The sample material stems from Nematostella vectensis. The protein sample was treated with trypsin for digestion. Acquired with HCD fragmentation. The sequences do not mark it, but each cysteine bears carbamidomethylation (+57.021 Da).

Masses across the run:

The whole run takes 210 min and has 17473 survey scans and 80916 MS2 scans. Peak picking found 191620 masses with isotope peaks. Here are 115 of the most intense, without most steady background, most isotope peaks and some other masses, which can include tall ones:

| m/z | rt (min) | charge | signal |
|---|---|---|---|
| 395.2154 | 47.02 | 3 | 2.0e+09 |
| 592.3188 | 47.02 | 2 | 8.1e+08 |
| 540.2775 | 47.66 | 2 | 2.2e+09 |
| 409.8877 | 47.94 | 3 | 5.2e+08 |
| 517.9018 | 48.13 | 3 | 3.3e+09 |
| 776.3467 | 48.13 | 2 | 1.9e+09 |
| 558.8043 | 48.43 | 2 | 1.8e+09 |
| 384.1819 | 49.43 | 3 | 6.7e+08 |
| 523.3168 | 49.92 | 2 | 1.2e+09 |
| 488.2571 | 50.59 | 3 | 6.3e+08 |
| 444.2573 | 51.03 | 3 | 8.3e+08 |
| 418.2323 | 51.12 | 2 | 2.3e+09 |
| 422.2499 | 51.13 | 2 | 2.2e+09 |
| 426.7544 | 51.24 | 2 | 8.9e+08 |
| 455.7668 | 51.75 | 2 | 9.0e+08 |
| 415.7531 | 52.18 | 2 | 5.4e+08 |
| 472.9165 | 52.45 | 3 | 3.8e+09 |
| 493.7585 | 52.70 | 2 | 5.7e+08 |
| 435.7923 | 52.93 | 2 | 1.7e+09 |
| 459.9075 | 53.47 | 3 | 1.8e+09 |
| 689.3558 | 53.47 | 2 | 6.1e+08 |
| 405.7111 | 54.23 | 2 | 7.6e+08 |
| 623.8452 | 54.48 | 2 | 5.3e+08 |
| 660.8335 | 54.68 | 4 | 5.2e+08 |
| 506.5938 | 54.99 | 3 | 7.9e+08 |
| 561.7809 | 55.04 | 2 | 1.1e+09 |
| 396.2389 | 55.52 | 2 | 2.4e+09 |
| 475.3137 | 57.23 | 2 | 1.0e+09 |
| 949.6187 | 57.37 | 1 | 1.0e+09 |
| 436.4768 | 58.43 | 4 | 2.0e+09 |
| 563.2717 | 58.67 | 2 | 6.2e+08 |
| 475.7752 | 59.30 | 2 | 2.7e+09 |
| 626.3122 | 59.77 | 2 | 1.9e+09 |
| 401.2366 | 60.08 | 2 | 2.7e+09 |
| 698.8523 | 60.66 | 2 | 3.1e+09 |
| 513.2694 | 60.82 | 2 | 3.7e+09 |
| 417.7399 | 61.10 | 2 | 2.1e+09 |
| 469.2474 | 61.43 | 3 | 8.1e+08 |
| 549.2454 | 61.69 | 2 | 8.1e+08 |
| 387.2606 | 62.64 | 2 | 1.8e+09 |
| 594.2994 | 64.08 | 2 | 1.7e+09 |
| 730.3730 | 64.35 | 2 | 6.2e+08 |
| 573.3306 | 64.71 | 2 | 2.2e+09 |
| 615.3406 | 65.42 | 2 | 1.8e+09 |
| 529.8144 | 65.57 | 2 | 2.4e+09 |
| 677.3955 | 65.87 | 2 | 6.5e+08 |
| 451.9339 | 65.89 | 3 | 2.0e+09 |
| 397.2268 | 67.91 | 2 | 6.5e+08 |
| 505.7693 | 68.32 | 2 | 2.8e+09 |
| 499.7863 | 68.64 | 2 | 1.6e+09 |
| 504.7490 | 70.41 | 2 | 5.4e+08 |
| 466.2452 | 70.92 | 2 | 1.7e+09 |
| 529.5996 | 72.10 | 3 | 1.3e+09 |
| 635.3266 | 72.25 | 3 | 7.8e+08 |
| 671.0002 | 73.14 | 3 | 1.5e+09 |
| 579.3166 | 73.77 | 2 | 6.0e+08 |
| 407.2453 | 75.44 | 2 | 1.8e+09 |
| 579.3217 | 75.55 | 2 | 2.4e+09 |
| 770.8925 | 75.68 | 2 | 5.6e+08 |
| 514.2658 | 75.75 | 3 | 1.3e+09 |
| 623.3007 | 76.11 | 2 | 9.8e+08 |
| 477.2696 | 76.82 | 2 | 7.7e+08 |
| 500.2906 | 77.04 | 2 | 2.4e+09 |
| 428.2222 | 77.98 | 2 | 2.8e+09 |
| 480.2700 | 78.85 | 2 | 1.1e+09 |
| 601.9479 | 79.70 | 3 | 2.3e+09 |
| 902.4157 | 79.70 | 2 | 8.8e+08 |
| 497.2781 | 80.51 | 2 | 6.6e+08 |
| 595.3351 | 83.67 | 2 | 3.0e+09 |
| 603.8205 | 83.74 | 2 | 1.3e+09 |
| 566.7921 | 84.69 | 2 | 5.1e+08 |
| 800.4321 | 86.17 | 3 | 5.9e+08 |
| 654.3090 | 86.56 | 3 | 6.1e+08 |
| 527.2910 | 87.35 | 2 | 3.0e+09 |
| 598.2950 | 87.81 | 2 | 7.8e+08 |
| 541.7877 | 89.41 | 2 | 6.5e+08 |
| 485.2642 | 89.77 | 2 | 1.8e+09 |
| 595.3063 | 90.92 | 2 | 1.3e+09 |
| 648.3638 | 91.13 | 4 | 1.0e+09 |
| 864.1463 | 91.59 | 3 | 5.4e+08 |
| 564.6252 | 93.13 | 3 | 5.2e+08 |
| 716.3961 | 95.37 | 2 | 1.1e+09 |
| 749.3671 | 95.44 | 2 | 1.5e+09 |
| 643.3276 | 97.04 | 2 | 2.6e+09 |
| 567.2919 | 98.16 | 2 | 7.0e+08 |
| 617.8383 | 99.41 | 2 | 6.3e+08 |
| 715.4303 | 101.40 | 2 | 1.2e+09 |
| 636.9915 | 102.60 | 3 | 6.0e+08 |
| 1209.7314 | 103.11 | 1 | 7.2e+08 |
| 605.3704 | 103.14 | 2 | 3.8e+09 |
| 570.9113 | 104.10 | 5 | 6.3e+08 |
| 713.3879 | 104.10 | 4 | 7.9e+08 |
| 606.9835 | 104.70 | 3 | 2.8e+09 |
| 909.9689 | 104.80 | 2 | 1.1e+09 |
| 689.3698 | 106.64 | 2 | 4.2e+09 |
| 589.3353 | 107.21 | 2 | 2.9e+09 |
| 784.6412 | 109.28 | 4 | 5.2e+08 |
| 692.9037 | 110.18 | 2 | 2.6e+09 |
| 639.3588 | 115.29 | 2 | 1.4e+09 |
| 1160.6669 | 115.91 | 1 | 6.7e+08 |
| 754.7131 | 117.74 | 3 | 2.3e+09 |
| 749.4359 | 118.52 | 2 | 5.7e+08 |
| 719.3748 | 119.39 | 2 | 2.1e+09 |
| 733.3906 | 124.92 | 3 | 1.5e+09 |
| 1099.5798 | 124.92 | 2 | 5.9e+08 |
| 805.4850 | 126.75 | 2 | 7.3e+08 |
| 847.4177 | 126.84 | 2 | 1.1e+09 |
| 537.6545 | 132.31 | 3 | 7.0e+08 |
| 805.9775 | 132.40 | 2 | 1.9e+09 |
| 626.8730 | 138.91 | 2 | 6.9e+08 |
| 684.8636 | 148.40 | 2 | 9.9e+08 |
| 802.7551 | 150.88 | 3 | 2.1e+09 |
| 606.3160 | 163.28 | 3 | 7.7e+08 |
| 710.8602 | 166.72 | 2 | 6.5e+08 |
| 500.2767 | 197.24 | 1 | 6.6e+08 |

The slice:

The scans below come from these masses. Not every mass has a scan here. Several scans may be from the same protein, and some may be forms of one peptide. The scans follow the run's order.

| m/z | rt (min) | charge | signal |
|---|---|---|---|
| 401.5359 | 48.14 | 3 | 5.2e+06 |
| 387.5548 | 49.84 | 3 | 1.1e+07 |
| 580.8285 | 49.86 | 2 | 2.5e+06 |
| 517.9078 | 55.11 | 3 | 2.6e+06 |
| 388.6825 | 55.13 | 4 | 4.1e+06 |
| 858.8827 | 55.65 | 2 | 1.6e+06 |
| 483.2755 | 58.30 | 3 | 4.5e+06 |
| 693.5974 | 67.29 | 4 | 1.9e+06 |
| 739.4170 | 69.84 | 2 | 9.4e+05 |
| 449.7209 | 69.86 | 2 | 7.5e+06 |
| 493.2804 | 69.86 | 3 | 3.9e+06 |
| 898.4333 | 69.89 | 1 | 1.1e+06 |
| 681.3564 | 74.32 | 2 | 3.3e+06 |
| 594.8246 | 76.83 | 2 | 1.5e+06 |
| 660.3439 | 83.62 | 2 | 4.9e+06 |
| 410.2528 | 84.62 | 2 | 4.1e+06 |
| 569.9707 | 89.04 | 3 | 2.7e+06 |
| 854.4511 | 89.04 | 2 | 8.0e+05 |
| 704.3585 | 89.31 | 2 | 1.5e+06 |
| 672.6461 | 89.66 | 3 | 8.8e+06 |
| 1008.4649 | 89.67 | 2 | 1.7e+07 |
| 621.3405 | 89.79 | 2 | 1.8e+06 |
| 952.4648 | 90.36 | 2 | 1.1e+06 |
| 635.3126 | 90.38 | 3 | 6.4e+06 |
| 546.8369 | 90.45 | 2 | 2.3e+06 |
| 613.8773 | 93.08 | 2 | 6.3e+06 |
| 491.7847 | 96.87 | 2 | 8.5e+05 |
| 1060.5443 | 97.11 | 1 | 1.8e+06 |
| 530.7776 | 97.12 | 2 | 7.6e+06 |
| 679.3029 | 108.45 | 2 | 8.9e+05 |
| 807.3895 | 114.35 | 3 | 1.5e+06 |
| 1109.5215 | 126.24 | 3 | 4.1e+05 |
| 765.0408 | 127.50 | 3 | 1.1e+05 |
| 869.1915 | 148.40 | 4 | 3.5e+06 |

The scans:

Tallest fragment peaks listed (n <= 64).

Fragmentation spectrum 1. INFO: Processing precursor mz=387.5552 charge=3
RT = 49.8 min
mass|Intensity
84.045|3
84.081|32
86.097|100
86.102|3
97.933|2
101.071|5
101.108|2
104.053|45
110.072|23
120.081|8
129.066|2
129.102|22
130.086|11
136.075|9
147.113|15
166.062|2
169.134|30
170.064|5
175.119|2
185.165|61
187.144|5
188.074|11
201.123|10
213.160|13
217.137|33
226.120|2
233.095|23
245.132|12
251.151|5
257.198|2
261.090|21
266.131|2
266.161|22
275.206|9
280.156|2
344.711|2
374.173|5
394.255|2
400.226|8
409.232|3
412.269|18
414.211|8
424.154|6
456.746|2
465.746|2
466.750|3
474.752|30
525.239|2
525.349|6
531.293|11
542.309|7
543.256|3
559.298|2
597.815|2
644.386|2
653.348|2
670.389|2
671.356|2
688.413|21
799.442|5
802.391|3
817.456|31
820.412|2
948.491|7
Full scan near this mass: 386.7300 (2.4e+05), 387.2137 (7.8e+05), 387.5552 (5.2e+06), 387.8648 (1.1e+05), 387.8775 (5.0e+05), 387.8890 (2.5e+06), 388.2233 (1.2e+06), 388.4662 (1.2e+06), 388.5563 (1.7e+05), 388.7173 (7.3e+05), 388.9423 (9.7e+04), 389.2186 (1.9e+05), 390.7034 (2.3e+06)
First choice: VLMEYIHKK
Certainty: 99%
Protein: Ribosomal protein L19 (NEMVEDRAFT_v1g248539, A7T1P0)
Fragment ions: imm E-H2O 84.045 | imm K-NH3 84.081 | imm L/I 86.097 | imm K 101.108 | imm M 104.053 | imm H 110.072 | y1-H2O+ 129.102 | y1-NH3+ 130.086 | imm Y 136.075 | y1+ 147.113 | a2+ 185.165 | b2+ 213.160 | internal-LM-CO 217.137 | internal-ME-CO 233.095 | internal-LM 245.132 | internal-IH 251.151 | y2-H2O+ 257.198 | internal-ME 261.090 | internal-HK 266.161 | y2+ 275.206 | y5++ 344.711 | internal-LME 374.173 | y3-H2O+ 394.255 | y6-H2O++ 400.226 | y6++ 409.232 | y3+ 412.269 | internal-YIH 414.211 | internal-MEY 424.154 | y7-H2O++ 465.746 | y7++ 474.752 | y4+ 525.349 | y8++ 531.293 | internal-YIHK 542.309 | internal-EYIH 543.256 | y5+ 688.413 | y6-H2O+ 799.442 | y6+ 817.456 | y7+ 948.491

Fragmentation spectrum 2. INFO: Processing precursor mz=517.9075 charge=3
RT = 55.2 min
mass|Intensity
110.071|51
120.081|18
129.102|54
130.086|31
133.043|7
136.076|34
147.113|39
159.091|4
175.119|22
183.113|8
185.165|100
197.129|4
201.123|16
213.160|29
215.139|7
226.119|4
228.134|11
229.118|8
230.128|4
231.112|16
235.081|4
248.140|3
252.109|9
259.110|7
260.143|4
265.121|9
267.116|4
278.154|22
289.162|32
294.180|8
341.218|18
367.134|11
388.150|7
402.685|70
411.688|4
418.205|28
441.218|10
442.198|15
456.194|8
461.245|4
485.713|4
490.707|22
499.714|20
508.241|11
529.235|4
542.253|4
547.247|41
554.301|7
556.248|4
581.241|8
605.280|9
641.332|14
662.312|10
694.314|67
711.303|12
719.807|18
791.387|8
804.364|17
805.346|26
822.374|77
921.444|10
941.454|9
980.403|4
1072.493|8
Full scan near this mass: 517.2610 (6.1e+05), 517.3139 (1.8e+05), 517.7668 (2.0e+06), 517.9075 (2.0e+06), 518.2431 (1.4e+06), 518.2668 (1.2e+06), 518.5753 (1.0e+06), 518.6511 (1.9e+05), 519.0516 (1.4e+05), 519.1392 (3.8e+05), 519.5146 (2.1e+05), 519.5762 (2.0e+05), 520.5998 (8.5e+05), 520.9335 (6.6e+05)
First choice: IDNHMYHSLYMK
Certainty: 99%
Protein: Ribosomal protein L19 (NEMVEDRAFT_v1g248539, A7T1P0)
Fragment ions: imm H 110.071 | y1-H2O+ 129.102 | y1-NH3+ 130.086 | imm Y 136.076 | y1+ 147.113 | a2+ 201.123 | b2+ 229.118 | y2-H2O+ 260.143 | y2+ 278.154 | internal-DNH 367.134 | y3+ 441.218 | b7++ 456.194 | b8-H2O++ 490.707 | b8++ 499.714 | b9-H2O++ 547.247 | y4+ 554.301 | b9++ 556.248 | y9++ 605.280 | y5+ 641.332 | y11-NH3++ 711.303 | y11++ 719.807 | y7+ 941.454 | b8-H2O+ 980.403 | y8+ 1072.493
Probably mixed in: LVQFEEGGR [z=2] - y1+ 175.119 | b2+ 213.160 | y3+ 289.162 | b3+ 341.218 | y4+ 418.205 | y6+ 694.314 | y7+ 822.374 | y8+ 921.444

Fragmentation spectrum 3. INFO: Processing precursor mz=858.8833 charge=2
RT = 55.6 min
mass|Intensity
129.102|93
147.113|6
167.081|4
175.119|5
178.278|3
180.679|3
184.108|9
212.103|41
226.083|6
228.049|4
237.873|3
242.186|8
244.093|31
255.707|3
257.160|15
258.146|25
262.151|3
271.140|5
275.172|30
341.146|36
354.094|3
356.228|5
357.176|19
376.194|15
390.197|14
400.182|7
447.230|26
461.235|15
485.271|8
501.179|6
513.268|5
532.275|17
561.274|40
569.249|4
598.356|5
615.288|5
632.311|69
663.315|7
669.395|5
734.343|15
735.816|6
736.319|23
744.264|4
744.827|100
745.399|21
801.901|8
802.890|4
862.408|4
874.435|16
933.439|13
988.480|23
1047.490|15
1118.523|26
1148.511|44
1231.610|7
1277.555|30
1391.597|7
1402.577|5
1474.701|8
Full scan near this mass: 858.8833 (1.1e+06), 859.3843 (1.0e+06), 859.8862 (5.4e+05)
First choice: LDPNECNEIANANSR
Certainty: 99%
Protein: Ribosomal protein L19 (NEMVEDRAFT_v1g248539, A7T1P0)
Fragment ions: y1+ 175.119 | internal-PN-CO 184.108 | internal-PN 212.103 | internal-NE-H2O 226.083 | internal-NE 244.093 | y2+ 262.151 | internal-PNE 341.146 | internal-NEI 357.176 | y3+ 376.194 | y4+ 447.230 | internal-PNEC 501.179 | y5+ 561.274 | y6-NH3+ 615.288 | y6+ 632.311 | y13-H2O++ 735.816 | y13-NH3++ 736.319 | internal-PNECNE 744.264 | y13++ 744.827 | y7+ 745.399 | y8+ 874.435 | y9+ 988.480 | y10+ 1148.511 | y11+ 1277.555 | y12+ 1391.597

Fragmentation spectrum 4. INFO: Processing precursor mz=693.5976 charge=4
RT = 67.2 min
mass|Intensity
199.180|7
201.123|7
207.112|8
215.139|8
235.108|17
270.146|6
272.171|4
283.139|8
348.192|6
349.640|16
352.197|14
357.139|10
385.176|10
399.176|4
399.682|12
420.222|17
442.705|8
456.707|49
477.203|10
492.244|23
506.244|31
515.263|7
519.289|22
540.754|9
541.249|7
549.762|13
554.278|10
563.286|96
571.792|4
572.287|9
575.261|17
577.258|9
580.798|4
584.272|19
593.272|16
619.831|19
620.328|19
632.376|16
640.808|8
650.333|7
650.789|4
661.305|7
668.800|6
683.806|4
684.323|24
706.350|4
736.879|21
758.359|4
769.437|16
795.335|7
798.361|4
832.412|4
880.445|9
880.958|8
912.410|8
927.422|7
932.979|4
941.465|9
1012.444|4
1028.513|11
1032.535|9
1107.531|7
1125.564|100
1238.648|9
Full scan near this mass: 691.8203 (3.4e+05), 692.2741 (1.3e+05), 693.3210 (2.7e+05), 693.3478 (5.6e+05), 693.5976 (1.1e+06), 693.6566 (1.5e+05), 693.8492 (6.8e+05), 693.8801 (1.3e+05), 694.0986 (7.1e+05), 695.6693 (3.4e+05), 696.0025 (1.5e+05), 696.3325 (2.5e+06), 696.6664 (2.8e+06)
First choice: TLHGHDHNVSSISFLPSGDHLVSASR with an M+1 precursor
Certainty: 99%
Protein: Lissencephaly-1 homolog (v1g242515, A7S338)
Fragment ions: internal-SI 201.123 | internal-SF-CO 207.112 | b2+ 215.139 | internal-SF 235.108 | internal-ISF 348.192 | b3+ 352.197 | internal-PSGD 357.139 | b7++ 399.682 | y4+ 420.222 | b8++ 456.707 | b9++ 506.244 | y5+ 519.289 | b10-H2O++ 540.754 | b10-NH3++ 541.249 | b10++ 549.762 | y11-H2O++ 554.278 | y11++ 563.286 | b11-H2O++ 584.272 | b11++ 593.272 | y12++ 619.831 | y18+++ 620.328 | y6+ 632.376 | b12-H2O++ 640.808 | b6+ 661.305 | b13-H2O++ 684.323 | y14++ 736.879 | b14-NH3++ 758.359 | y7+ 769.437 | b7+ 798.361 | y17++ 880.445 | b8+ 912.410 | y9+ 941.465 | y10+ 1028.513 | y11+ 1125.564 | y12+ 1238.648

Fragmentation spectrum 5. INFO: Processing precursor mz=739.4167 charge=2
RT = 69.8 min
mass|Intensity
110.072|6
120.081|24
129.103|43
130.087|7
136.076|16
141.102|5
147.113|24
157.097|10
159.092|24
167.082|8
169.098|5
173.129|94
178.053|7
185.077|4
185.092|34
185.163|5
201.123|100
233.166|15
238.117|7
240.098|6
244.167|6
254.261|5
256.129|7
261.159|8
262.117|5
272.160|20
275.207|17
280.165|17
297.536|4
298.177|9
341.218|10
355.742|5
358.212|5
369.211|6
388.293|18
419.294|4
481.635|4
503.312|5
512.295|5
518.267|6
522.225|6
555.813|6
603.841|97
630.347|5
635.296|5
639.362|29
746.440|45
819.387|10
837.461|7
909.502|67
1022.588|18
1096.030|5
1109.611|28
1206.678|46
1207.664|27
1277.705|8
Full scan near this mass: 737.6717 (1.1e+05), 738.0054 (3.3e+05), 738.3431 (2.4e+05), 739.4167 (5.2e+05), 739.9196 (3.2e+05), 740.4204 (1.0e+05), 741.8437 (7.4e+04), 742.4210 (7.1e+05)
First choice: SIAPSIYGSVDIKK
Certainty: 99%
Protein: DNA replication licensing factor MCM5 (NEMVEDRAFT_v1g238608, A7RIT1)
Fragment ions: y1-H2O+ 129.103 | y1-NH3+ 130.087 | imm Y 136.076 | internal-AP-CO 141.102 | y1+ 147.113 | internal-PS-CO 157.097 | internal-PS-H2O 167.082 | internal-AP 169.098 | a2+ 173.129 | internal-PS 185.092 | b2+ 201.123 | internal-APS-H2O 238.117 | a3+ 244.167 | internal-APS 256.129 | b3+ 272.160 | y2+ 275.207 | internal-PSI-H2O 280.165 | internal-PSI 298.177 | a4+ 341.218 | b4+ 369.211 | y3+ 388.293 | y4+ 503.312 | y11++ 603.841 | y12-H2O++ 630.347 | y12++ 639.362 | y7+ 746.440 | y8+ 909.502 | y9+ 1022.588 | y10+ 1109.611 | y11+ 1206.678 | y12+ 1277.705

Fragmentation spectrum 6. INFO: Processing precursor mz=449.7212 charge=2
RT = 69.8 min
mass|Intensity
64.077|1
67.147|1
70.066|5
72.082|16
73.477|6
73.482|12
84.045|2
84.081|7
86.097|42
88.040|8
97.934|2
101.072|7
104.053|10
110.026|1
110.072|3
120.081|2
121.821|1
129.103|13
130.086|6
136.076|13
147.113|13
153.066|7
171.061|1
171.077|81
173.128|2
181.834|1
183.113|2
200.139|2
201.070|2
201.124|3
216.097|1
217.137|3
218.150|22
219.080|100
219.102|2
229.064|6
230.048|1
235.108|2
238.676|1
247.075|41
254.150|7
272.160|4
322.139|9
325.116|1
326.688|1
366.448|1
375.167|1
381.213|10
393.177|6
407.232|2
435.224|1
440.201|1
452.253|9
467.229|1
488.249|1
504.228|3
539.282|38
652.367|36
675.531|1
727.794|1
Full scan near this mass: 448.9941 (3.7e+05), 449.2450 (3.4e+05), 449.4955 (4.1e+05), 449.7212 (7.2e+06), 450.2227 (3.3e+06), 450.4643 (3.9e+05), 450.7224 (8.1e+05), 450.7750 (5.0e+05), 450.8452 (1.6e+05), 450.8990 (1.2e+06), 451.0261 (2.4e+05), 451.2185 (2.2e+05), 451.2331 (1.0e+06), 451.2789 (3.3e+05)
First choice: DMLSAYAK
Certainty: 99%
Protein: Ribosomal protein L19 (NEMVEDRAFT_v1g248539, A7T1P0)
Fragment ions: imm K-NH3 84.081 | imm L/I 86.097 | a1+ 88.040 | imm M 104.053 | y1-H2O+ 129.103 | y1-NH3+ 130.086 | imm Y 136.076 | y1+ 147.113 | y2-H2O+ 200.139 | y2-NH3+ 201.124 | y2+ 218.150 | a2+ 219.080 | b2-H2O+ 229.064 | internal-AY 235.108 | b2+ 247.075 | internal-LSA-H2O 254.150 | internal-LSA 272.160 | internal-SAY 322.139 | y6++ 326.688 | y3+ 381.213 | internal-SAYA 393.177 | y4-NH3+ 435.224 | y4+ 452.253 | y5+ 539.282 | y6+ 652.367

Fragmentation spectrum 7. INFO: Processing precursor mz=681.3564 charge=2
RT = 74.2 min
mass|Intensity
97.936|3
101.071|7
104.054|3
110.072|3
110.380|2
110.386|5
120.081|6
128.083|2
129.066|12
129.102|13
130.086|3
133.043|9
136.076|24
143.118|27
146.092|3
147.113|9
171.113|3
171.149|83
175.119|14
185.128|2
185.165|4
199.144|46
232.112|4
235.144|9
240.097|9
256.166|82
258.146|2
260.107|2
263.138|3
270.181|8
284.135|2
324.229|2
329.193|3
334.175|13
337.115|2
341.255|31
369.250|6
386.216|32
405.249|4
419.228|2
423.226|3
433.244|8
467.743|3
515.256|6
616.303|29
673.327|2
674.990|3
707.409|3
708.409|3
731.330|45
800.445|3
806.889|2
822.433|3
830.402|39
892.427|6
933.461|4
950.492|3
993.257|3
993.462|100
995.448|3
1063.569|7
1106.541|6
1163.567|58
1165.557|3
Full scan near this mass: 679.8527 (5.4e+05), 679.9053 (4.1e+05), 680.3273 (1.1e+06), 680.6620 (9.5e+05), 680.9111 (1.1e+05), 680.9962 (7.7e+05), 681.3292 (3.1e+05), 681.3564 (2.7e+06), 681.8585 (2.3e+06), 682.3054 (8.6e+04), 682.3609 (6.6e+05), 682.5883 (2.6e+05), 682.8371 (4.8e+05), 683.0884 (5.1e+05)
First choice: VVGIYVDTEGPGR
Certainty: 99%
Protein: DNA replication licensing factor MCM5 (NEMVEDRAFT_v1g238608, A7RIT1)
Fragment ions: imm Y 136.076 | internal-GI-CO 143.118 | internal-GI 171.113 | a2+ 171.149 | y1+ 175.119 | b2+ 199.144 | internal-YV-CO 235.144 | b3+ 256.166 | internal-YV 263.138 | internal-VGI 270.181 | y3+ 329.193 | internal-GIY 334.175 | a4+ 341.255 | b4+ 369.250 | y4+ 386.216 | internal-VGIY 433.244 | y5+ 515.256 | y6+ 616.303 | y7+ 731.330 | y8+ 830.402 | y9+ 993.462 | y10+ 1106.541 | y11+ 1163.567

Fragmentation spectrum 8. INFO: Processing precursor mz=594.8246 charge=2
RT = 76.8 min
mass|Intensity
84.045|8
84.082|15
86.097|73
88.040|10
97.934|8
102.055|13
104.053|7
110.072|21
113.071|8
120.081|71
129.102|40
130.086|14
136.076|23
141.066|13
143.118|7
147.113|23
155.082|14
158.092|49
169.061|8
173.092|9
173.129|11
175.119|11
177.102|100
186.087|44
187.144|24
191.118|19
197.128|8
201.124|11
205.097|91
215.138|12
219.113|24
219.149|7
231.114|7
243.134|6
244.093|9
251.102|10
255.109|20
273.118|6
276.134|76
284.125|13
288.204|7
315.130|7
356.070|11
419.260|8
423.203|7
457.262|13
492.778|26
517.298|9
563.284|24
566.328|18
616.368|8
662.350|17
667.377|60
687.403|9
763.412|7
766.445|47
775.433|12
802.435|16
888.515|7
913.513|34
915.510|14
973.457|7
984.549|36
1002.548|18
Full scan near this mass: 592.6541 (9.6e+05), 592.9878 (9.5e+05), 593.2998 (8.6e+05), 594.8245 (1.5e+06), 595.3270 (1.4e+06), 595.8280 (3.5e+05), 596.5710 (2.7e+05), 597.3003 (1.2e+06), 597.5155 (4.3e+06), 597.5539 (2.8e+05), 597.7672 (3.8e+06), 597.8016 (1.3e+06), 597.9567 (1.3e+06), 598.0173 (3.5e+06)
First choice: GFAFVTFGSKK
Certainty: 99%
Protein: Serine/arginine-rich splicing factor 2 (NEMVEDRAFT_v1g172093, A7SMB0)
Fragment ions: imm K-NH3 84.082 | imm F 120.081 | y1-H2O+ 129.102 | y1-NH3+ 130.086 | y1+ 147.113 | internal-VT-CO 173.129 | a2+ 177.102 | internal-FA-CO 191.118 | internal-VT 201.124 | b2+ 205.097 | internal-FA 219.113 | b3+ 276.134 | y4+ 419.260 | b4+ 423.203 | y8++ 457.262 | y9++ 492.778 | y5+ 566.328 | y6+ 667.377 | y7+ 766.445 | y8+ 913.513 | y9+ 984.549
Probably mixed in: NASLDAVEAAVK [z=2] - b2+ 186.087 | b3+ 273.118 | y5+ 517.298 | y6+ 616.368 | y7+ 687.403 | y8+ 802.435 | y9+ 915.510 | y10+ 1002.548

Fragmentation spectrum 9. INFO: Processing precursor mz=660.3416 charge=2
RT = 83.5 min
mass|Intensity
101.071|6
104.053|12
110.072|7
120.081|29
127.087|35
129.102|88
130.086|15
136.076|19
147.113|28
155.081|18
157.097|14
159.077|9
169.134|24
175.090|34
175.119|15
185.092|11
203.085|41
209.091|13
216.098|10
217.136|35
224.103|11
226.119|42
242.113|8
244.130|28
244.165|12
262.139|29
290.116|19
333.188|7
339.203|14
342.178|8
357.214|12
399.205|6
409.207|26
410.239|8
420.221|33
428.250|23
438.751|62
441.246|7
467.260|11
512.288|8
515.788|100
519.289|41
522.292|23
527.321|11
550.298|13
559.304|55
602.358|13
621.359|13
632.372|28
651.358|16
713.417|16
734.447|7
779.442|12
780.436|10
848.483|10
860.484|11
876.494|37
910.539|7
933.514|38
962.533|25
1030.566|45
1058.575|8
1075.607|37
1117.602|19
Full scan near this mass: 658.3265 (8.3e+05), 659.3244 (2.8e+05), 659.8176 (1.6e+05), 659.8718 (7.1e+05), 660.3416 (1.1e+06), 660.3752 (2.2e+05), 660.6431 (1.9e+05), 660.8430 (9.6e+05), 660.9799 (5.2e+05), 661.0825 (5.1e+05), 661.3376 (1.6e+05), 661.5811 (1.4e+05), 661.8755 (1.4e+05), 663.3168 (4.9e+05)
First choice: AMSPGPFLVSASR
Certainty: 99%
Protein: Lissencephaly-1 homolog (v1g242515, A7S338)
Fragment ions: imm M 104.053 | imm F 120.081 | internal-PG-CO 127.087 | internal-PG 155.081 | internal-SP-CO 157.097 | internal-SA 159.077 | a2+ 175.090 | y1+ 175.119 | internal-SP 185.092 | b2+ 203.085 | internal-SPG-H2O 224.103 | internal-SPG 242.113 | b3+ 290.116 | y3+ 333.188 | internal-PGPF 399.205 | y4+ 420.221 | y8++ 438.751 | y9++ 467.260 | internal-PGPFL 512.288 | y10++ 515.788 | y5+ 519.289 | y11-H2O++ 550.298 | y11++ 559.304 | y6+ 632.372 | y7+ 779.442 | y8+ 876.494 | y9+ 933.514 | y10+ 1030.566 | y11+ 1117.602

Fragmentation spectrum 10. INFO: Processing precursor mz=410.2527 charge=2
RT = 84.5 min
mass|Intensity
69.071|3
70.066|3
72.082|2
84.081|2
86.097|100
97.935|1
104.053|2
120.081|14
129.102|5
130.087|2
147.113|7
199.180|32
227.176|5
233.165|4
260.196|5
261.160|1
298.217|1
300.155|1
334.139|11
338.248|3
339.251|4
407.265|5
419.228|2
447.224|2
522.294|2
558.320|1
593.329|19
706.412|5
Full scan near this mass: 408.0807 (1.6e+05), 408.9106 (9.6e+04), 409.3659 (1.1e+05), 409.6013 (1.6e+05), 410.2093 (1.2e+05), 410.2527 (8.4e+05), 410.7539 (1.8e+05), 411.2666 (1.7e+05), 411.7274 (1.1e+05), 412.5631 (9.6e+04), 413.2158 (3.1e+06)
First choice: IIADFLK
Certainty: 99%
Protein: DNA replication licensing factor MCM5 (NEMVEDRAFT_v1g238608, A7RIT1)
Fragment ions: imm K-NH3 84.081 | imm L/I 86.097 | imm F 120.081 | y1-H2O+ 129.102 | y1-NH3+ 130.087 | y1+ 147.113 | a2+ 199.180 | b2+ 227.176 | internal-FL-CO 233.165 | y2+ 260.196 | internal-FL 261.160 | internal-IAD 300.155 | internal-ADF 334.139 | y3+ 407.265 | internal-IADF 447.224 | y4+ 522.294 | y5+ 593.329 | y6+ 706.412

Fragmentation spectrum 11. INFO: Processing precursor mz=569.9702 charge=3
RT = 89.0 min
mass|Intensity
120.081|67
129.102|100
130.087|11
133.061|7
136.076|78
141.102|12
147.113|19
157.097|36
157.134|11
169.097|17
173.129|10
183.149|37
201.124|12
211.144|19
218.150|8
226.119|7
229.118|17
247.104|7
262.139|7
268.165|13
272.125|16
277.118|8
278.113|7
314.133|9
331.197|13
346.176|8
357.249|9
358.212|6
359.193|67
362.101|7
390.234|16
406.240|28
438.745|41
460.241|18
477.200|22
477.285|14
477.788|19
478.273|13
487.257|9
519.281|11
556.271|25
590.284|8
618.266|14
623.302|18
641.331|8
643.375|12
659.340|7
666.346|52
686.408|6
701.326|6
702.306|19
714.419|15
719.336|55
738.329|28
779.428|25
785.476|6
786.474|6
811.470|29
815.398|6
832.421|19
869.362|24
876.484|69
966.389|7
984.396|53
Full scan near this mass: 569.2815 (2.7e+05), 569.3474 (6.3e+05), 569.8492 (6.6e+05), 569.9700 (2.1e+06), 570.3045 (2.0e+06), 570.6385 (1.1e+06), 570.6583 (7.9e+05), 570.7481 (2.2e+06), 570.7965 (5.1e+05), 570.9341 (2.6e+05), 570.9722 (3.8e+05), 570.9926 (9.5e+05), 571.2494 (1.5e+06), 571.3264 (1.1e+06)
First choice: KNPSEYLPLFETAAK
Certainty: 99%
Protein: DNA replication licensing factor MCM5 (NEMVEDRAFT_v1g238608, A7RIT1)
Fragment ions: imm F 120.081 | y1-H2O+ 129.102 | y1-NH3+ 130.087 | imm Y 136.076 | y1+ 147.113 | internal-LP-CO 183.149 | y2-NH3+ 201.124 | internal-LP 211.144 | y2+ 218.150 | b2-NH3+ 226.119 | internal-FE 277.118 | internal-PSE 314.133 | internal-PLF 358.212 | y4+ 390.234 | y8++ 438.745 | internal-PSEY 477.200 | internal-PLFE 487.257 | y5+ 519.281 | b5+ 556.271 | internal-PSEYL 590.284 | internal-PLFETA 659.340 | y6+ 666.346 | b6-H2O+ 701.326 | b6-NH3+ 702.306 | b6+ 719.336 | y7+ 779.428 | b7-NH3+ 815.398 | b7+ 832.421 | y8+ 876.484

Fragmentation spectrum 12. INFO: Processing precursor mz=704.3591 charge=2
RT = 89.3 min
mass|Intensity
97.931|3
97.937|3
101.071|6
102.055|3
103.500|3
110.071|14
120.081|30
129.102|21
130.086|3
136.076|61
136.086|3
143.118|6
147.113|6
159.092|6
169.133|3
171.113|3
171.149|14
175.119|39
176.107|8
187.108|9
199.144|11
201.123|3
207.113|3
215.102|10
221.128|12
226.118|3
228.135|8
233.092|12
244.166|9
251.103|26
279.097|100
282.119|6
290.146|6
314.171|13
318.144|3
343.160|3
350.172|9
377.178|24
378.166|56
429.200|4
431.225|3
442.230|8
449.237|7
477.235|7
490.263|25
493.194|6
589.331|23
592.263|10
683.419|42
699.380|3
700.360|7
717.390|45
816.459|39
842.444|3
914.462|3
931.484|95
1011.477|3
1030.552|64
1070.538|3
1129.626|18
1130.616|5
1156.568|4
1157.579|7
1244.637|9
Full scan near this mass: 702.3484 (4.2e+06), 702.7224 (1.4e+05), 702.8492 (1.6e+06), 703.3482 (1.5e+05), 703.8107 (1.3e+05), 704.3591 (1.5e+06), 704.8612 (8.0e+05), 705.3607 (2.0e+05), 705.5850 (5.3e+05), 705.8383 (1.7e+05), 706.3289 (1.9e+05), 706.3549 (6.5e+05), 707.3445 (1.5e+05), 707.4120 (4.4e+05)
First choice: YDVVDVQVISDR
Certainty: 99%
Protein: Serine/arginine-rich splicing factor 2 (NEMVEDRAFT_v1g172093, A7SMB0)
Fragment ions: imm Q 101.071 | imm Y 136.076 | internal-VV-CO 171.149 | y1+ 175.119 | internal-DV-CO 187.108 | internal-VV 199.144 | internal-IS 201.123 | internal-DV 215.102 | internal-VQ 228.135 | a2+ 251.103 | b2+ 279.097 | y2+ 290.146 | internal-DVV 314.171 | internal-DVQ 343.160 | a3+ 350.172 | y3+ 377.178 | b3+ 378.166 | internal-DVVD 429.200 | internal-VDVQ 442.230 | a4+ 449.237 | b4+ 477.235 | y4+ 490.263 | y5+ 589.331 | b5+ 592.263 | y6-H2O+ 699.380 | y6-NH3+ 700.360 | y6+ 717.390 | y7+ 816.459 | y8-NH3+ 914.462 | y8+ 931.484 | y9+ 1030.552 | y10+ 1129.626

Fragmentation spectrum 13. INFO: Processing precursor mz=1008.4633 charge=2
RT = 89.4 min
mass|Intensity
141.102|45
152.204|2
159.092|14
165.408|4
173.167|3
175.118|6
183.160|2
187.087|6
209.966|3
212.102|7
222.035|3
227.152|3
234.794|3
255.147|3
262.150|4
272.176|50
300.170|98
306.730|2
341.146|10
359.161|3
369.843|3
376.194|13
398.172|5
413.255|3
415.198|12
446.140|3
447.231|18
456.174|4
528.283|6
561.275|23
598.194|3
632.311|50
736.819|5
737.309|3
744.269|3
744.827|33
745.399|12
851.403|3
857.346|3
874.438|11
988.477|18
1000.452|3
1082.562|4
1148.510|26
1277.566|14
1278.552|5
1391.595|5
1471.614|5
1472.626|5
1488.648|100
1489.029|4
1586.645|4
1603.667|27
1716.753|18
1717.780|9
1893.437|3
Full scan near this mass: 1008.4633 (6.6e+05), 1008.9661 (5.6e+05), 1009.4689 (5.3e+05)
Against scan 3, this peptide measures about 299.16 Da heavier. The peaks in common include scan 3's y5+, y6+, y7+, y8+, y9+, y10+, y12+ and y13++.
First choice: IWLDPNECNEIANANSR
Certainty: 99%
Protein: Ribosomal protein L19 (NEMVEDRAFT_v1g248539, A7T1P0)
Fragment ions: imm W 159.092 | y1+ 175.118 | internal-PN 212.102 | y2+ 262.150 | a2+ 272.176 | b2+ 300.170 | internal-PNE 341.146 | y3+ 376.194 | b3+ 413.255 | internal-WLD 415.198 | y4+ 447.231 | internal-DPNE 456.174 | b4+ 528.283 | y5+ 561.275 | y6+ 632.311 | y13++ 744.827 | y7+ 745.399 | y8+ 874.438 | y9+ 988.477 | y10+ 1148.510 | y12+ 1391.595 | y13-NH3+ 1471.614 | y13-NH3+ 13C 1472.626 | y13+ 1488.648 | y14-NH3+ 1586.645 | y14+ 1603.667 | y15+ 1716.753

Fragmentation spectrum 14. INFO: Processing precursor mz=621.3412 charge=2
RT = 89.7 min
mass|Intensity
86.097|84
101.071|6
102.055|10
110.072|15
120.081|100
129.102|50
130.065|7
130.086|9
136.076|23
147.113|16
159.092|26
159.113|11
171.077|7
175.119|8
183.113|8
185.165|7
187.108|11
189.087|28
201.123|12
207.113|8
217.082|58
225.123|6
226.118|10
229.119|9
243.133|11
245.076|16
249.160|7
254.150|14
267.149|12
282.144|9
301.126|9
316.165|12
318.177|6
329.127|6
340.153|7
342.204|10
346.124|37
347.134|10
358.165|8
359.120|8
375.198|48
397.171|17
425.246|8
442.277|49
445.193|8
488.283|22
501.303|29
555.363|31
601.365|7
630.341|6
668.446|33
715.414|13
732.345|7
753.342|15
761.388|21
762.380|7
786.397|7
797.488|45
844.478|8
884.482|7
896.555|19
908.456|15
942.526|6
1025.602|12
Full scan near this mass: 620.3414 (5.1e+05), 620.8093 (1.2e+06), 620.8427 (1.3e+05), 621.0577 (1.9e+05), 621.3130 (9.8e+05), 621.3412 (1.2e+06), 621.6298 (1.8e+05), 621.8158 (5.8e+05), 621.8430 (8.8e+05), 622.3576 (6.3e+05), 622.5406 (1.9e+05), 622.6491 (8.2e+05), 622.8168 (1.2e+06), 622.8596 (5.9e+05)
First choice: SEEVEILPLGR
Certainty: 99%
Protein: Leucine-rich repeat-containing protein 47 (NEMVEDRAFT_v1g203816, A7RY02)
Fragment ions: imm L/I 86.097 | imm E 102.055 | y1+ 175.119 | a2+ 189.087 | b2+ 217.082 | internal-VEI 342.204 | b3+ 346.124 | y4-NH3+ 425.246 | y4+ 442.277 | b4+ 445.193 | y5+ 555.363 | y6+ 668.446 | y7+ 797.488 | y8+ 896.555 | y9+ 1025.602

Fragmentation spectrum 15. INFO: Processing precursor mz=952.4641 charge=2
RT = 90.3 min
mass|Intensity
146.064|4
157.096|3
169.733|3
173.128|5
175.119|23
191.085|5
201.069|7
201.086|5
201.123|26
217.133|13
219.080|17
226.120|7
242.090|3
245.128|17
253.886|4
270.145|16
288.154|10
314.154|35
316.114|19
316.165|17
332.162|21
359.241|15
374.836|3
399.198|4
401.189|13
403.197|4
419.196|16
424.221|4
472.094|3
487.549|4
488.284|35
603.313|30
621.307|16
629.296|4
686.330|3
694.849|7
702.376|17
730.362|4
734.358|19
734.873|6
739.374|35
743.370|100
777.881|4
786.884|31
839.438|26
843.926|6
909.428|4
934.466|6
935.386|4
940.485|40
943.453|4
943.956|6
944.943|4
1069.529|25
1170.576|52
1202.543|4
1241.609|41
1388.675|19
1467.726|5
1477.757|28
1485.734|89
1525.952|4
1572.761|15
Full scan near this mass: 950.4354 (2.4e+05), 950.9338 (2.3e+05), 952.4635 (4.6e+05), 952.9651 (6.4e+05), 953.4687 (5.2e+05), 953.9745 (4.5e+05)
First choice: MSLSPFATETHVDEALR
Certainty: 99%
Protein: DNA replication licensing factor MCM5 (NEMVEDRAFT_v1g238608, A7RIT1)
Fragment ions: internal-SL-CO 173.128 | y1+ 175.119 | a2+ 191.085 | b2-H2O+ 201.069 | internal-EA 201.086 | internal-SL 201.123 | internal-PF-CO 217.133 | b2+ 219.080 | internal-PF 245.128 | internal-SLS-H2O 270.145 | internal-SLS 288.154 | b3-H2O+ 314.154 | internal-DEA 316.114 | internal-PFA 316.165 | b3+ 332.162 | y3+ 359.241 | b4-H2O+ 401.189 | internal-SPFA 403.197 | b4+ 419.196 | y4+ 488.284 | y5+ 603.313 | y11++ 621.307 | y12-NH3++ 686.330 | y12++ 694.849 | y6+ 702.376 | b7+ 734.358 | y13++ 743.370 | y14-H2O++ 777.881 | y14++ 786.884 | y7+ 839.438 | y8+ 940.485 | precursor-H2O++ 943.453 | precursor-NH3++ 943.956 | y9+ 1069.529 | y10+ 1170.576 | b11+ 1202.543 | y11+ 1241.609 | y12+ 1388.675 | y13-H2O+ 1467.726 | y13+ 1485.734 | y14+ 1572.761

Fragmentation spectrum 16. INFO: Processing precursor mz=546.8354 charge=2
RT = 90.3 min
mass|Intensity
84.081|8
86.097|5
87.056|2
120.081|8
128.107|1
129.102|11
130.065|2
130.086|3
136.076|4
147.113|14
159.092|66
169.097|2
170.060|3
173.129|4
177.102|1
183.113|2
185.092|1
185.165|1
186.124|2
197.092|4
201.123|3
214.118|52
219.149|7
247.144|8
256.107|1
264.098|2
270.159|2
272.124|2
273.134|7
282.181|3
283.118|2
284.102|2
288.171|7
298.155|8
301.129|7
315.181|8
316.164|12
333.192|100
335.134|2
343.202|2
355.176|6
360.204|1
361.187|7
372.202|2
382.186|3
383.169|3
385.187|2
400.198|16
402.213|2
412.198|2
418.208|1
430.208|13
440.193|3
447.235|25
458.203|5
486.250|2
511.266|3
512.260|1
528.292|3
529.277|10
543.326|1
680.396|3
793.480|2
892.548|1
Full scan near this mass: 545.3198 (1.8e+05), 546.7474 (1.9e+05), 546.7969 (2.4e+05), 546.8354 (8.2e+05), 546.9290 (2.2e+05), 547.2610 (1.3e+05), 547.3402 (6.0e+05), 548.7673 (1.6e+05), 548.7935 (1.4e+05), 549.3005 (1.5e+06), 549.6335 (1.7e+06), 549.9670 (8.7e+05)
First choice: VTVIGIYSIK
Certainty: 90%
Protein: DNA replication licensing factor MCM5 (NEMVEDRAFT_v1g238608, A7RIT1)
Fragment ions: imm K-NH3 84.081 | imm L/I 86.097 | y1-H2O+ 129.102 | y1-NH3+ 130.086 | imm Y 136.076 | y1+ 147.113 | a2+ 173.129 | b2-H2O+ 183.113 | b2+ 201.123 | b3-H2O+ 282.181 | y6+ 680.396 | y7+ 793.480 | y8+ 892.548

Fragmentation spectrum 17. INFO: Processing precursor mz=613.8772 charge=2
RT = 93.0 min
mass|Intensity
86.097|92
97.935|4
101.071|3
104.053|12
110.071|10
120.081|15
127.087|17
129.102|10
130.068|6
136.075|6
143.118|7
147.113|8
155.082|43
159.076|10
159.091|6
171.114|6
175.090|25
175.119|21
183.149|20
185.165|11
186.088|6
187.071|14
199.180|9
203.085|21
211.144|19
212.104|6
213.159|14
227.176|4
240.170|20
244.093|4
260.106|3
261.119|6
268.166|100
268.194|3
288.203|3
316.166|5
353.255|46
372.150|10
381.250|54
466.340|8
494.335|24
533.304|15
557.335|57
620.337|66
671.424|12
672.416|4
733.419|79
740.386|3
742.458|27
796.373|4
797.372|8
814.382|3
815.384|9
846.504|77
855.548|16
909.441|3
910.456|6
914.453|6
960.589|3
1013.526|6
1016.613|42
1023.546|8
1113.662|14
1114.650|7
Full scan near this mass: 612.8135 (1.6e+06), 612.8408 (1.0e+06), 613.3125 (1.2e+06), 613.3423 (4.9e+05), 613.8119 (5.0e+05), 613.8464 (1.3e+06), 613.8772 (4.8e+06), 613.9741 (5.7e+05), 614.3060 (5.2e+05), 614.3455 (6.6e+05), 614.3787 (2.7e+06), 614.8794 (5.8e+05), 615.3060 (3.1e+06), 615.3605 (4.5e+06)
First choice: IPGIIISASSIR
Certainty: 99%
Protein: DNA replication licensing factor MCM5 (NEMVEDRAFT_v1g238608, A7RIT1)
Fragment ions: imm L/I 86.097 | internal-PG-CO 127.087 | internal-GI-CO 143.118 | internal-PG 155.082 | internal-SA 159.076 | internal-GI 171.114 | y1+ 175.119 | a2+ 183.149 | internal-II-CO 199.180 | b2+ 211.144 | internal-II 227.176 | a3+ 240.170 | b3+ 268.166 | y2+ 288.203 | a4+ 353.255 | b4+ 381.250 | a5+ 466.340 | b5+ 494.335 | y5+ 533.304 | y11++ 557.335 | y6+ 620.337 | y7+ 733.419 | y8+ 846.504 | y10+ 1016.613 | y11+ 1113.662

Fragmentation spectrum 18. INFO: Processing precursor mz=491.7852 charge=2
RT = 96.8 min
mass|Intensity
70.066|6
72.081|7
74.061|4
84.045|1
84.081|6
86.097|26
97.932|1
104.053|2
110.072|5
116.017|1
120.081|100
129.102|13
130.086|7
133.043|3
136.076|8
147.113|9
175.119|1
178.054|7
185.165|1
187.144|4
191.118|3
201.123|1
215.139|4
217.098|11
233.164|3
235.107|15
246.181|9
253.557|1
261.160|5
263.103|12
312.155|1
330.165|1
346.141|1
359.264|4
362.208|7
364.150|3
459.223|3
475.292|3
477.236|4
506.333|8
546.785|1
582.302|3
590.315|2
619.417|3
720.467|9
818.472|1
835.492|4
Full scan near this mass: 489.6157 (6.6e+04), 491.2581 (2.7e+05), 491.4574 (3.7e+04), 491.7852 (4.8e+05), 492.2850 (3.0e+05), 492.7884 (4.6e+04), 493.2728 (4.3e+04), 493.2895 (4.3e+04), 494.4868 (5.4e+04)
First choice: FDTIFIVK
Certainty: 99%
Protein: DNA replication licensing factor MCM5 (NEMVEDRAFT_v1g238608, A7RIT1)
Fragment ions: imm V 72.081 | imm T 74.061 | imm K-NH3 84.081 | imm L/I 86.097 | imm F 120.081 | y1-H2O+ 129.102 | y1-NH3+ 130.086 | y1+ 147.113 | internal-TI-CO 187.144 | internal-TI 215.139 | internal-IF-CO 233.164 | a2+ 235.107 | y2+ 246.181 | internal-IF 261.160 | b2+ 263.103 | internal-DTI-H2O 312.155 | internal-DTI 330.165 | b3-H2O+ 346.141 | y3+ 359.264 | internal-TIF 362.208 | b3+ 364.150 | b4-H2O+ 459.223 | internal-TIFI 475.292 | b4+ 477.236 | y4+ 506.333 | y5+ 619.417 | y6+ 720.467 | y7-NH3+ 818.472 | y7+ 835.492

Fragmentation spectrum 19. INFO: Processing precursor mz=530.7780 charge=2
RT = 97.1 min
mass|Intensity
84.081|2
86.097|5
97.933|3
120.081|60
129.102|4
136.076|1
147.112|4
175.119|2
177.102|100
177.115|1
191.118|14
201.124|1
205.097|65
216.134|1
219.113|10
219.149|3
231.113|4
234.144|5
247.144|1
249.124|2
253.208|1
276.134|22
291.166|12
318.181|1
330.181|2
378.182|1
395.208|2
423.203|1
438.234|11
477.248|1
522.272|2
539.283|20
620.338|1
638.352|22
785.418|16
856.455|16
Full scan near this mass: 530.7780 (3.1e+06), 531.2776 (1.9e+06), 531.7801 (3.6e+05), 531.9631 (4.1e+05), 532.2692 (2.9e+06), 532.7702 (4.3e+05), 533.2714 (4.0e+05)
Compared with scan 8, the neutral mass is about 128.09 Da lighter. The peaks in common include scan 8's b2+, b3+, b4+ and y1+. Moved by the same mass: that scan's y4+ to 291.166 (y3+ here), y5+ to 438.234 (y4+ here), y6+ to 539.283 (y5+ here), y7+ to 638.352 (y6+ here), y8+ to 785.418 (y7+ here).
First choice: GFAFVTFGSK
Certainty: 99%
Protein: Serine/arginine-rich splicing factor 2 (NEMVEDRAFT_v1g172093, A7SMB0)
Fragment ions: imm K-NH3 84.081 | imm F 120.081 | y1-H2O+ 129.102 | y1+ 147.112 | a2+ 177.102 | internal-FA-CO 191.118 | internal-VT 201.124 | b2+ 205.097 | y2-H2O+ 216.134 | internal-FA 219.113 | internal-FV-CO 219.149 | internal-TF-H2O 231.113 | y2+ 234.144 | internal-FV 247.144 | internal-TF 249.124 | b3+ 276.134 | y3+ 291.166 | internal-AFV 318.181 | a4+ 395.208 | b4+ 423.203 | y4+ 438.234 | b5+ 522.272 | y5+ 539.283 | y6-H2O+ 620.338 | y6+ 638.352 | y7+ 785.418 | y8+ 856.455

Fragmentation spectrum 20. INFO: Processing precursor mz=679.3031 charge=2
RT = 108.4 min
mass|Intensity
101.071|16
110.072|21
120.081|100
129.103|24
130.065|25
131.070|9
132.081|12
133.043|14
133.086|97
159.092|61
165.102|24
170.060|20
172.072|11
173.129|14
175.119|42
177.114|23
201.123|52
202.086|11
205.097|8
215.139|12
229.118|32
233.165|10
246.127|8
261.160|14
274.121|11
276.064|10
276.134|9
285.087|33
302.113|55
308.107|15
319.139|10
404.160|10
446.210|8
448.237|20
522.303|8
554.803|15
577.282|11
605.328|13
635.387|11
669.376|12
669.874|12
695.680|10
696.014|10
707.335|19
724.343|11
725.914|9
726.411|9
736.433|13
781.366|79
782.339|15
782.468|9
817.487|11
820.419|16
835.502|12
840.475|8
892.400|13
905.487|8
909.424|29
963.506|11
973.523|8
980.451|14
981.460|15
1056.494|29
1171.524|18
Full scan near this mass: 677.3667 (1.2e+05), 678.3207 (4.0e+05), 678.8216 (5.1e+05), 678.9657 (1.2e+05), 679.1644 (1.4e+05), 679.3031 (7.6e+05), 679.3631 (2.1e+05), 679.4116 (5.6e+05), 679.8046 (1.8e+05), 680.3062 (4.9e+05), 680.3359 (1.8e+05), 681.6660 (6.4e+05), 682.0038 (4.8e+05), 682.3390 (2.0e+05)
First choice: WDFQGFECIR
Certainty: 99%
Protein: Lissencephaly-1 homolog (v1g242515, A7S338)
Fragment ions: imm Q 101.071 | imm F 120.081 | imm C(cam) 133.043 | imm W 159.092 | y1+ 175.119 | a2+ 274.121 | b2+ 302.113 | y7-H2O++ 446.210 | y3+ 448.237 | y4+ 577.282 | y5+ 724.343 | y6+ 781.366 | y7-NH3+ 892.400 | y7+ 909.424 | y8+ 1056.494 | y9+ 1171.524

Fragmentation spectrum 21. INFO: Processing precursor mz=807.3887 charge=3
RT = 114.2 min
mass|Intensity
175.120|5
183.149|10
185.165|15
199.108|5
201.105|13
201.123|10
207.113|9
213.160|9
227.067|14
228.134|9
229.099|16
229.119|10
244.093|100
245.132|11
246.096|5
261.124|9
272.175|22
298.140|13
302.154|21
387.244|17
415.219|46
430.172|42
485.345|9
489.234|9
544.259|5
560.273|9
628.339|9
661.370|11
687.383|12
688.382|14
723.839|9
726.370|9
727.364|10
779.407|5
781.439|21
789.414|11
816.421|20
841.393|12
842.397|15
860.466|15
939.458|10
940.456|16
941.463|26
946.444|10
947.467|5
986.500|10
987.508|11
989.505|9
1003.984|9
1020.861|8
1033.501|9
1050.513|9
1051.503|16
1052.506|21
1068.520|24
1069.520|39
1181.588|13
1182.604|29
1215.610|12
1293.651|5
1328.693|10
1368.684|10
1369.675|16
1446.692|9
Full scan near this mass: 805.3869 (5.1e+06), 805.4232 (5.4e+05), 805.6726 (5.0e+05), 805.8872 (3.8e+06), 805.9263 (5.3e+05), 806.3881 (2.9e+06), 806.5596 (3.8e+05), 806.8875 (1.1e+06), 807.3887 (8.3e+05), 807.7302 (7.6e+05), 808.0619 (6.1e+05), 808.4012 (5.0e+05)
First choice: LMGIPYVEAPCEAEAQCAALVK
Certainty: 90%
Protein: Flap endonuclease 1 (FEN1, A7RRJ0)
Fragment ions: b2+ 245.132 | b3+ 302.154 | y6+ 661.370 | y13++ 723.839 | y8+ 860.466 | y9+ 989.505 | y19-NH3++ 1051.503

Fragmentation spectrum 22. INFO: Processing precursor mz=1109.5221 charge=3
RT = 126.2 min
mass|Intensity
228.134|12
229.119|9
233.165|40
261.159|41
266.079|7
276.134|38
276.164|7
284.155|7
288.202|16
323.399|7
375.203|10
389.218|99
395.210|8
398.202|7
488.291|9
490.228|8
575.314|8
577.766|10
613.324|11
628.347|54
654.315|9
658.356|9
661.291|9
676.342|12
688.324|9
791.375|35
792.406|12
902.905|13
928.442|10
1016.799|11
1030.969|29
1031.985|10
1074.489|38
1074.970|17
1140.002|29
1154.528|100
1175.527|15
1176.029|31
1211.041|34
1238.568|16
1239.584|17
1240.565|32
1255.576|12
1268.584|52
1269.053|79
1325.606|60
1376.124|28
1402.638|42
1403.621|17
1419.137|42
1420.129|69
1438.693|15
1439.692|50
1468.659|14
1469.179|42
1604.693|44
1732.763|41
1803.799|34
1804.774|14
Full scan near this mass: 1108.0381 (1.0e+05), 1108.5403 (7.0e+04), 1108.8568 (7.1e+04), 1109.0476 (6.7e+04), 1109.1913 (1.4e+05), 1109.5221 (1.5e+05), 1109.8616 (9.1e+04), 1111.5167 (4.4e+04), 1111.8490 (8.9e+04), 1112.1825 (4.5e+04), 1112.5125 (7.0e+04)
First choice: LFQVSTLDAAMSGSLAGASDFTPEHDMQEIR with an M+2 precursor
Certainty: 99%
Protein: DNA replication licensing factor MCM5 (NEMVEDRAFT_v1g238608, A7RIT1)
Fragment ions: internal-QV 228.134 | internal-LD 229.119 | a2+ 233.165 | b2+ 261.159 | internal-FQ 276.134 | y2+ 288.202 | internal-FQV 375.203 | b3+ 389.218 | b4+ 488.291 | b5+ 575.314 | y9++ 577.766 | b6-H2O+ 658.356 | y5+ 676.342 | y6+ 791.375 | y7+ 928.442 | y19++ 1030.969 | y20++ 1074.489 | y21++ 1140.002 | y9+ 1154.528 | y22++ 1175.527 | y22++ 13C 1176.029 | y23++ 1211.041 | y10-NH3+ 1238.568 | y10+ 1255.576 | y11+ 1402.638 | y27++ 1419.137 | y28++ 1468.659 | y13+ 1604.693 | y15+ 1732.763 | y16+ 1803.799

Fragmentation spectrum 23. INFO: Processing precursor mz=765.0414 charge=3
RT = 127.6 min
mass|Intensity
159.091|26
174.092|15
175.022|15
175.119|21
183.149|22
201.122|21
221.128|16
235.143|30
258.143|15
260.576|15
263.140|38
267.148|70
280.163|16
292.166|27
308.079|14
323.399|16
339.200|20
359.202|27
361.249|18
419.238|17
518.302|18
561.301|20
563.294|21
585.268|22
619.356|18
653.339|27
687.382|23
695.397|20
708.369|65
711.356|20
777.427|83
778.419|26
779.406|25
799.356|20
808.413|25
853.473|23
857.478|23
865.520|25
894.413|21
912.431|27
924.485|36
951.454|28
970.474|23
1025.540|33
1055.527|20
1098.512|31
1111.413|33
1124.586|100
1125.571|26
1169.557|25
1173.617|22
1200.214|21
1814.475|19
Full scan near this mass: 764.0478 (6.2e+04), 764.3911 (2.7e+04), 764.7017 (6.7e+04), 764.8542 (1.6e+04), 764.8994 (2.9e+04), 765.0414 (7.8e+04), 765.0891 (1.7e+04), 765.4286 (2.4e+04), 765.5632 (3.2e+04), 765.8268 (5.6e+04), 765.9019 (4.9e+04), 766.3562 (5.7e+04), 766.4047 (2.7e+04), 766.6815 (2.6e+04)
First choice: VYATGTEDMDALTFGTTVMLR with an M+1 precursor
Certainty: 90%
Protein: Flap endonuclease 1 (FEN1, A7RRJ0)
Fragment ions: y1+ 175.119 | a2+ 235.143 | b2+ 263.140 | y3+ 419.238 | y4+ 518.302 | y10-NH3++ 561.301 | y5+ 619.356 | y7+ 777.427 | y8+ 924.485 | y9+ 1025.540

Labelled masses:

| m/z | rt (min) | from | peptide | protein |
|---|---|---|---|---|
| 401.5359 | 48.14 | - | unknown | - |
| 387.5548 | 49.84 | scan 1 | VLMEYIHKK | Ribosomal protein L19 (A7T1P0) |
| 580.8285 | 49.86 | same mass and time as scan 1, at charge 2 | VLMEYIHKK | Ribosomal protein L19 (A7T1P0) |
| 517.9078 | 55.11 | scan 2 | IDNHMYHSLYMK | Ribosomal protein L19 (A7T1P0) |
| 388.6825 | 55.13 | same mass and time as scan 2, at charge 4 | IDNHMYHSLYMK | Ribosomal protein L19 (A7T1P0) |
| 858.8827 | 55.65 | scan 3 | LDPNECNEIANANSR | Ribosomal protein L19 (A7T1P0) |
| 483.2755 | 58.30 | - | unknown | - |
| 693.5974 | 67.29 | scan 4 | TLHGHDHNVSSISFLPSGDHLVSASR with an M+1 precursor | v1g242515 |
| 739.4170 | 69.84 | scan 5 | SIAPSIYGSVDIKK | DNA replication licensing factor MCM5 (A7RIT1) |
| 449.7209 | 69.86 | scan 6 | DMLSAYAK | Ribosomal protein L19 (A7T1P0) |
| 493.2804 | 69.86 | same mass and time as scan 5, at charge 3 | SIAPSIYGSVDIKK | DNA replication licensing factor MCM5 (A7RIT1) |
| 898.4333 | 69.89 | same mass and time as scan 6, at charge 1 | DMLSAYAK | Ribosomal protein L19 (A7T1P0) |
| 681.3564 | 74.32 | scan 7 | VVGIYVDTEGPGR | DNA replication licensing factor MCM5 (A7RIT1) |
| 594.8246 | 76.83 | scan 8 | GFAFVTFGSKK | Serine/arginine-rich splicing factor 2 (A7SMB0) |
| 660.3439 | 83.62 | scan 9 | AMSPGPFLVSASR | v1g242515 |
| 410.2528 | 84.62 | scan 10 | IIADFLK | DNA replication licensing factor MCM5 (A7RIT1) |
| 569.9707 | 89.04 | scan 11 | KNPSEYLPLFETAAK | DNA replication licensing factor MCM5 (A7RIT1) |
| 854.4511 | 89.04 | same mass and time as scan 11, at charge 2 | KNPSEYLPLFETAAK | DNA replication licensing factor MCM5 (A7RIT1) |
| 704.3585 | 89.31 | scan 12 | YDVVDVQVISDR | Serine/arginine-rich splicing factor 2 (A7SMB0) |
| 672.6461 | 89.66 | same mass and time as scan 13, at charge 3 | IWLDPNECNEIANANSR | Ribosomal protein L19 (A7T1P0) |
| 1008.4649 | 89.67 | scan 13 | IWLDPNECNEIANANSR | Ribosomal protein L19 (A7T1P0) |
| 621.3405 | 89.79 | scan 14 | SEEVEILPLGR | Leucine-rich repeat-containing protein 47 (A7RY02) |
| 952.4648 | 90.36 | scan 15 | MSLSPFATETHVDEALR | DNA replication licensing factor MCM5 (A7RIT1) |
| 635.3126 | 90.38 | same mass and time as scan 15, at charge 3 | MSLSPFATETHVDEALR | DNA replication licensing factor MCM5 (A7RIT1) |
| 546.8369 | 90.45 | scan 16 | VTVIGIYSIK | DNA replication licensing factor MCM5 (A7RIT1) |
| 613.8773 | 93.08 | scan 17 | IPGIIISASSIR | DNA replication licensing factor MCM5 (A7RIT1) |
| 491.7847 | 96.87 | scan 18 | FDTIFIVK | DNA replication licensing factor MCM5 (A7RIT1) |
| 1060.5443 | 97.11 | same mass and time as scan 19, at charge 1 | GFAFVTFGSK | Serine/arginine-rich splicing factor 2 (A7SMB0) |
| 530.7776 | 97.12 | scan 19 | GFAFVTFGSK | Serine/arginine-rich splicing factor 2 (A7SMB0) |
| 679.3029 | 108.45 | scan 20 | WDFQGFECIR | v1g242515 |
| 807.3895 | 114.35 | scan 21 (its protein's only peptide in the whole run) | LMGIPYVEAPCEAEAQCAALVK | FEN1 (rests on one peptide) |
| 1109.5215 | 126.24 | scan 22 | LFQVSTLDAAMSGSLAGASDFTPEHDMQEIR with an M+2 precursor | DNA replication licensing factor MCM5 (A7RIT1) |
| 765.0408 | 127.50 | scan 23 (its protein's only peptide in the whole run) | VYATGTEDMDALTFGTTVMLR with an M+1 precursor | FEN1 (rests on one peptide) |
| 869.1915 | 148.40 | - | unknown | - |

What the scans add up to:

- Scans 1, 2, 3, 6 and 13: 5 peptides of Ribosomal protein L19 (NEMVEDRAFT_v1g248539, A7T1P0). These scans cover residues 22-38, 115-126, 137-145 and 183-190 of its 196 residues.
- Scans 4, 9 and 20: 3 peptides of Lissencephaly-1 homolog (v1g242515, A7S338). These scans cover residues 175-210 and 303-315 of its 409 residues.
- Scans 5, 7, 10, 11, 15, 16, 17, 18 and 22: 9 peptides of DNA replication licensing factor MCM5 (NEMVEDRAFT_v1g238608, A7RIT1). These scans cover residues 86-100, 147-158, 259-268, 292-304, 334-347, 510-517, 622-669 and 690-696 of its 730 residues.
- Scans 8, 12 and 19: 3 peptides of Serine/arginine-rich splicing factor 2 (NEMVEDRAFT_v1g172093, A7SMB0). These scans cover residues 28-39 and 46-56 of its 139 residues.
- Scans 21 and 23: 2 peptides of Flap endonuclease 1 (FEN1, A7RRJ0). These scans cover residues 147-168 and 172-192 of its 377 residues.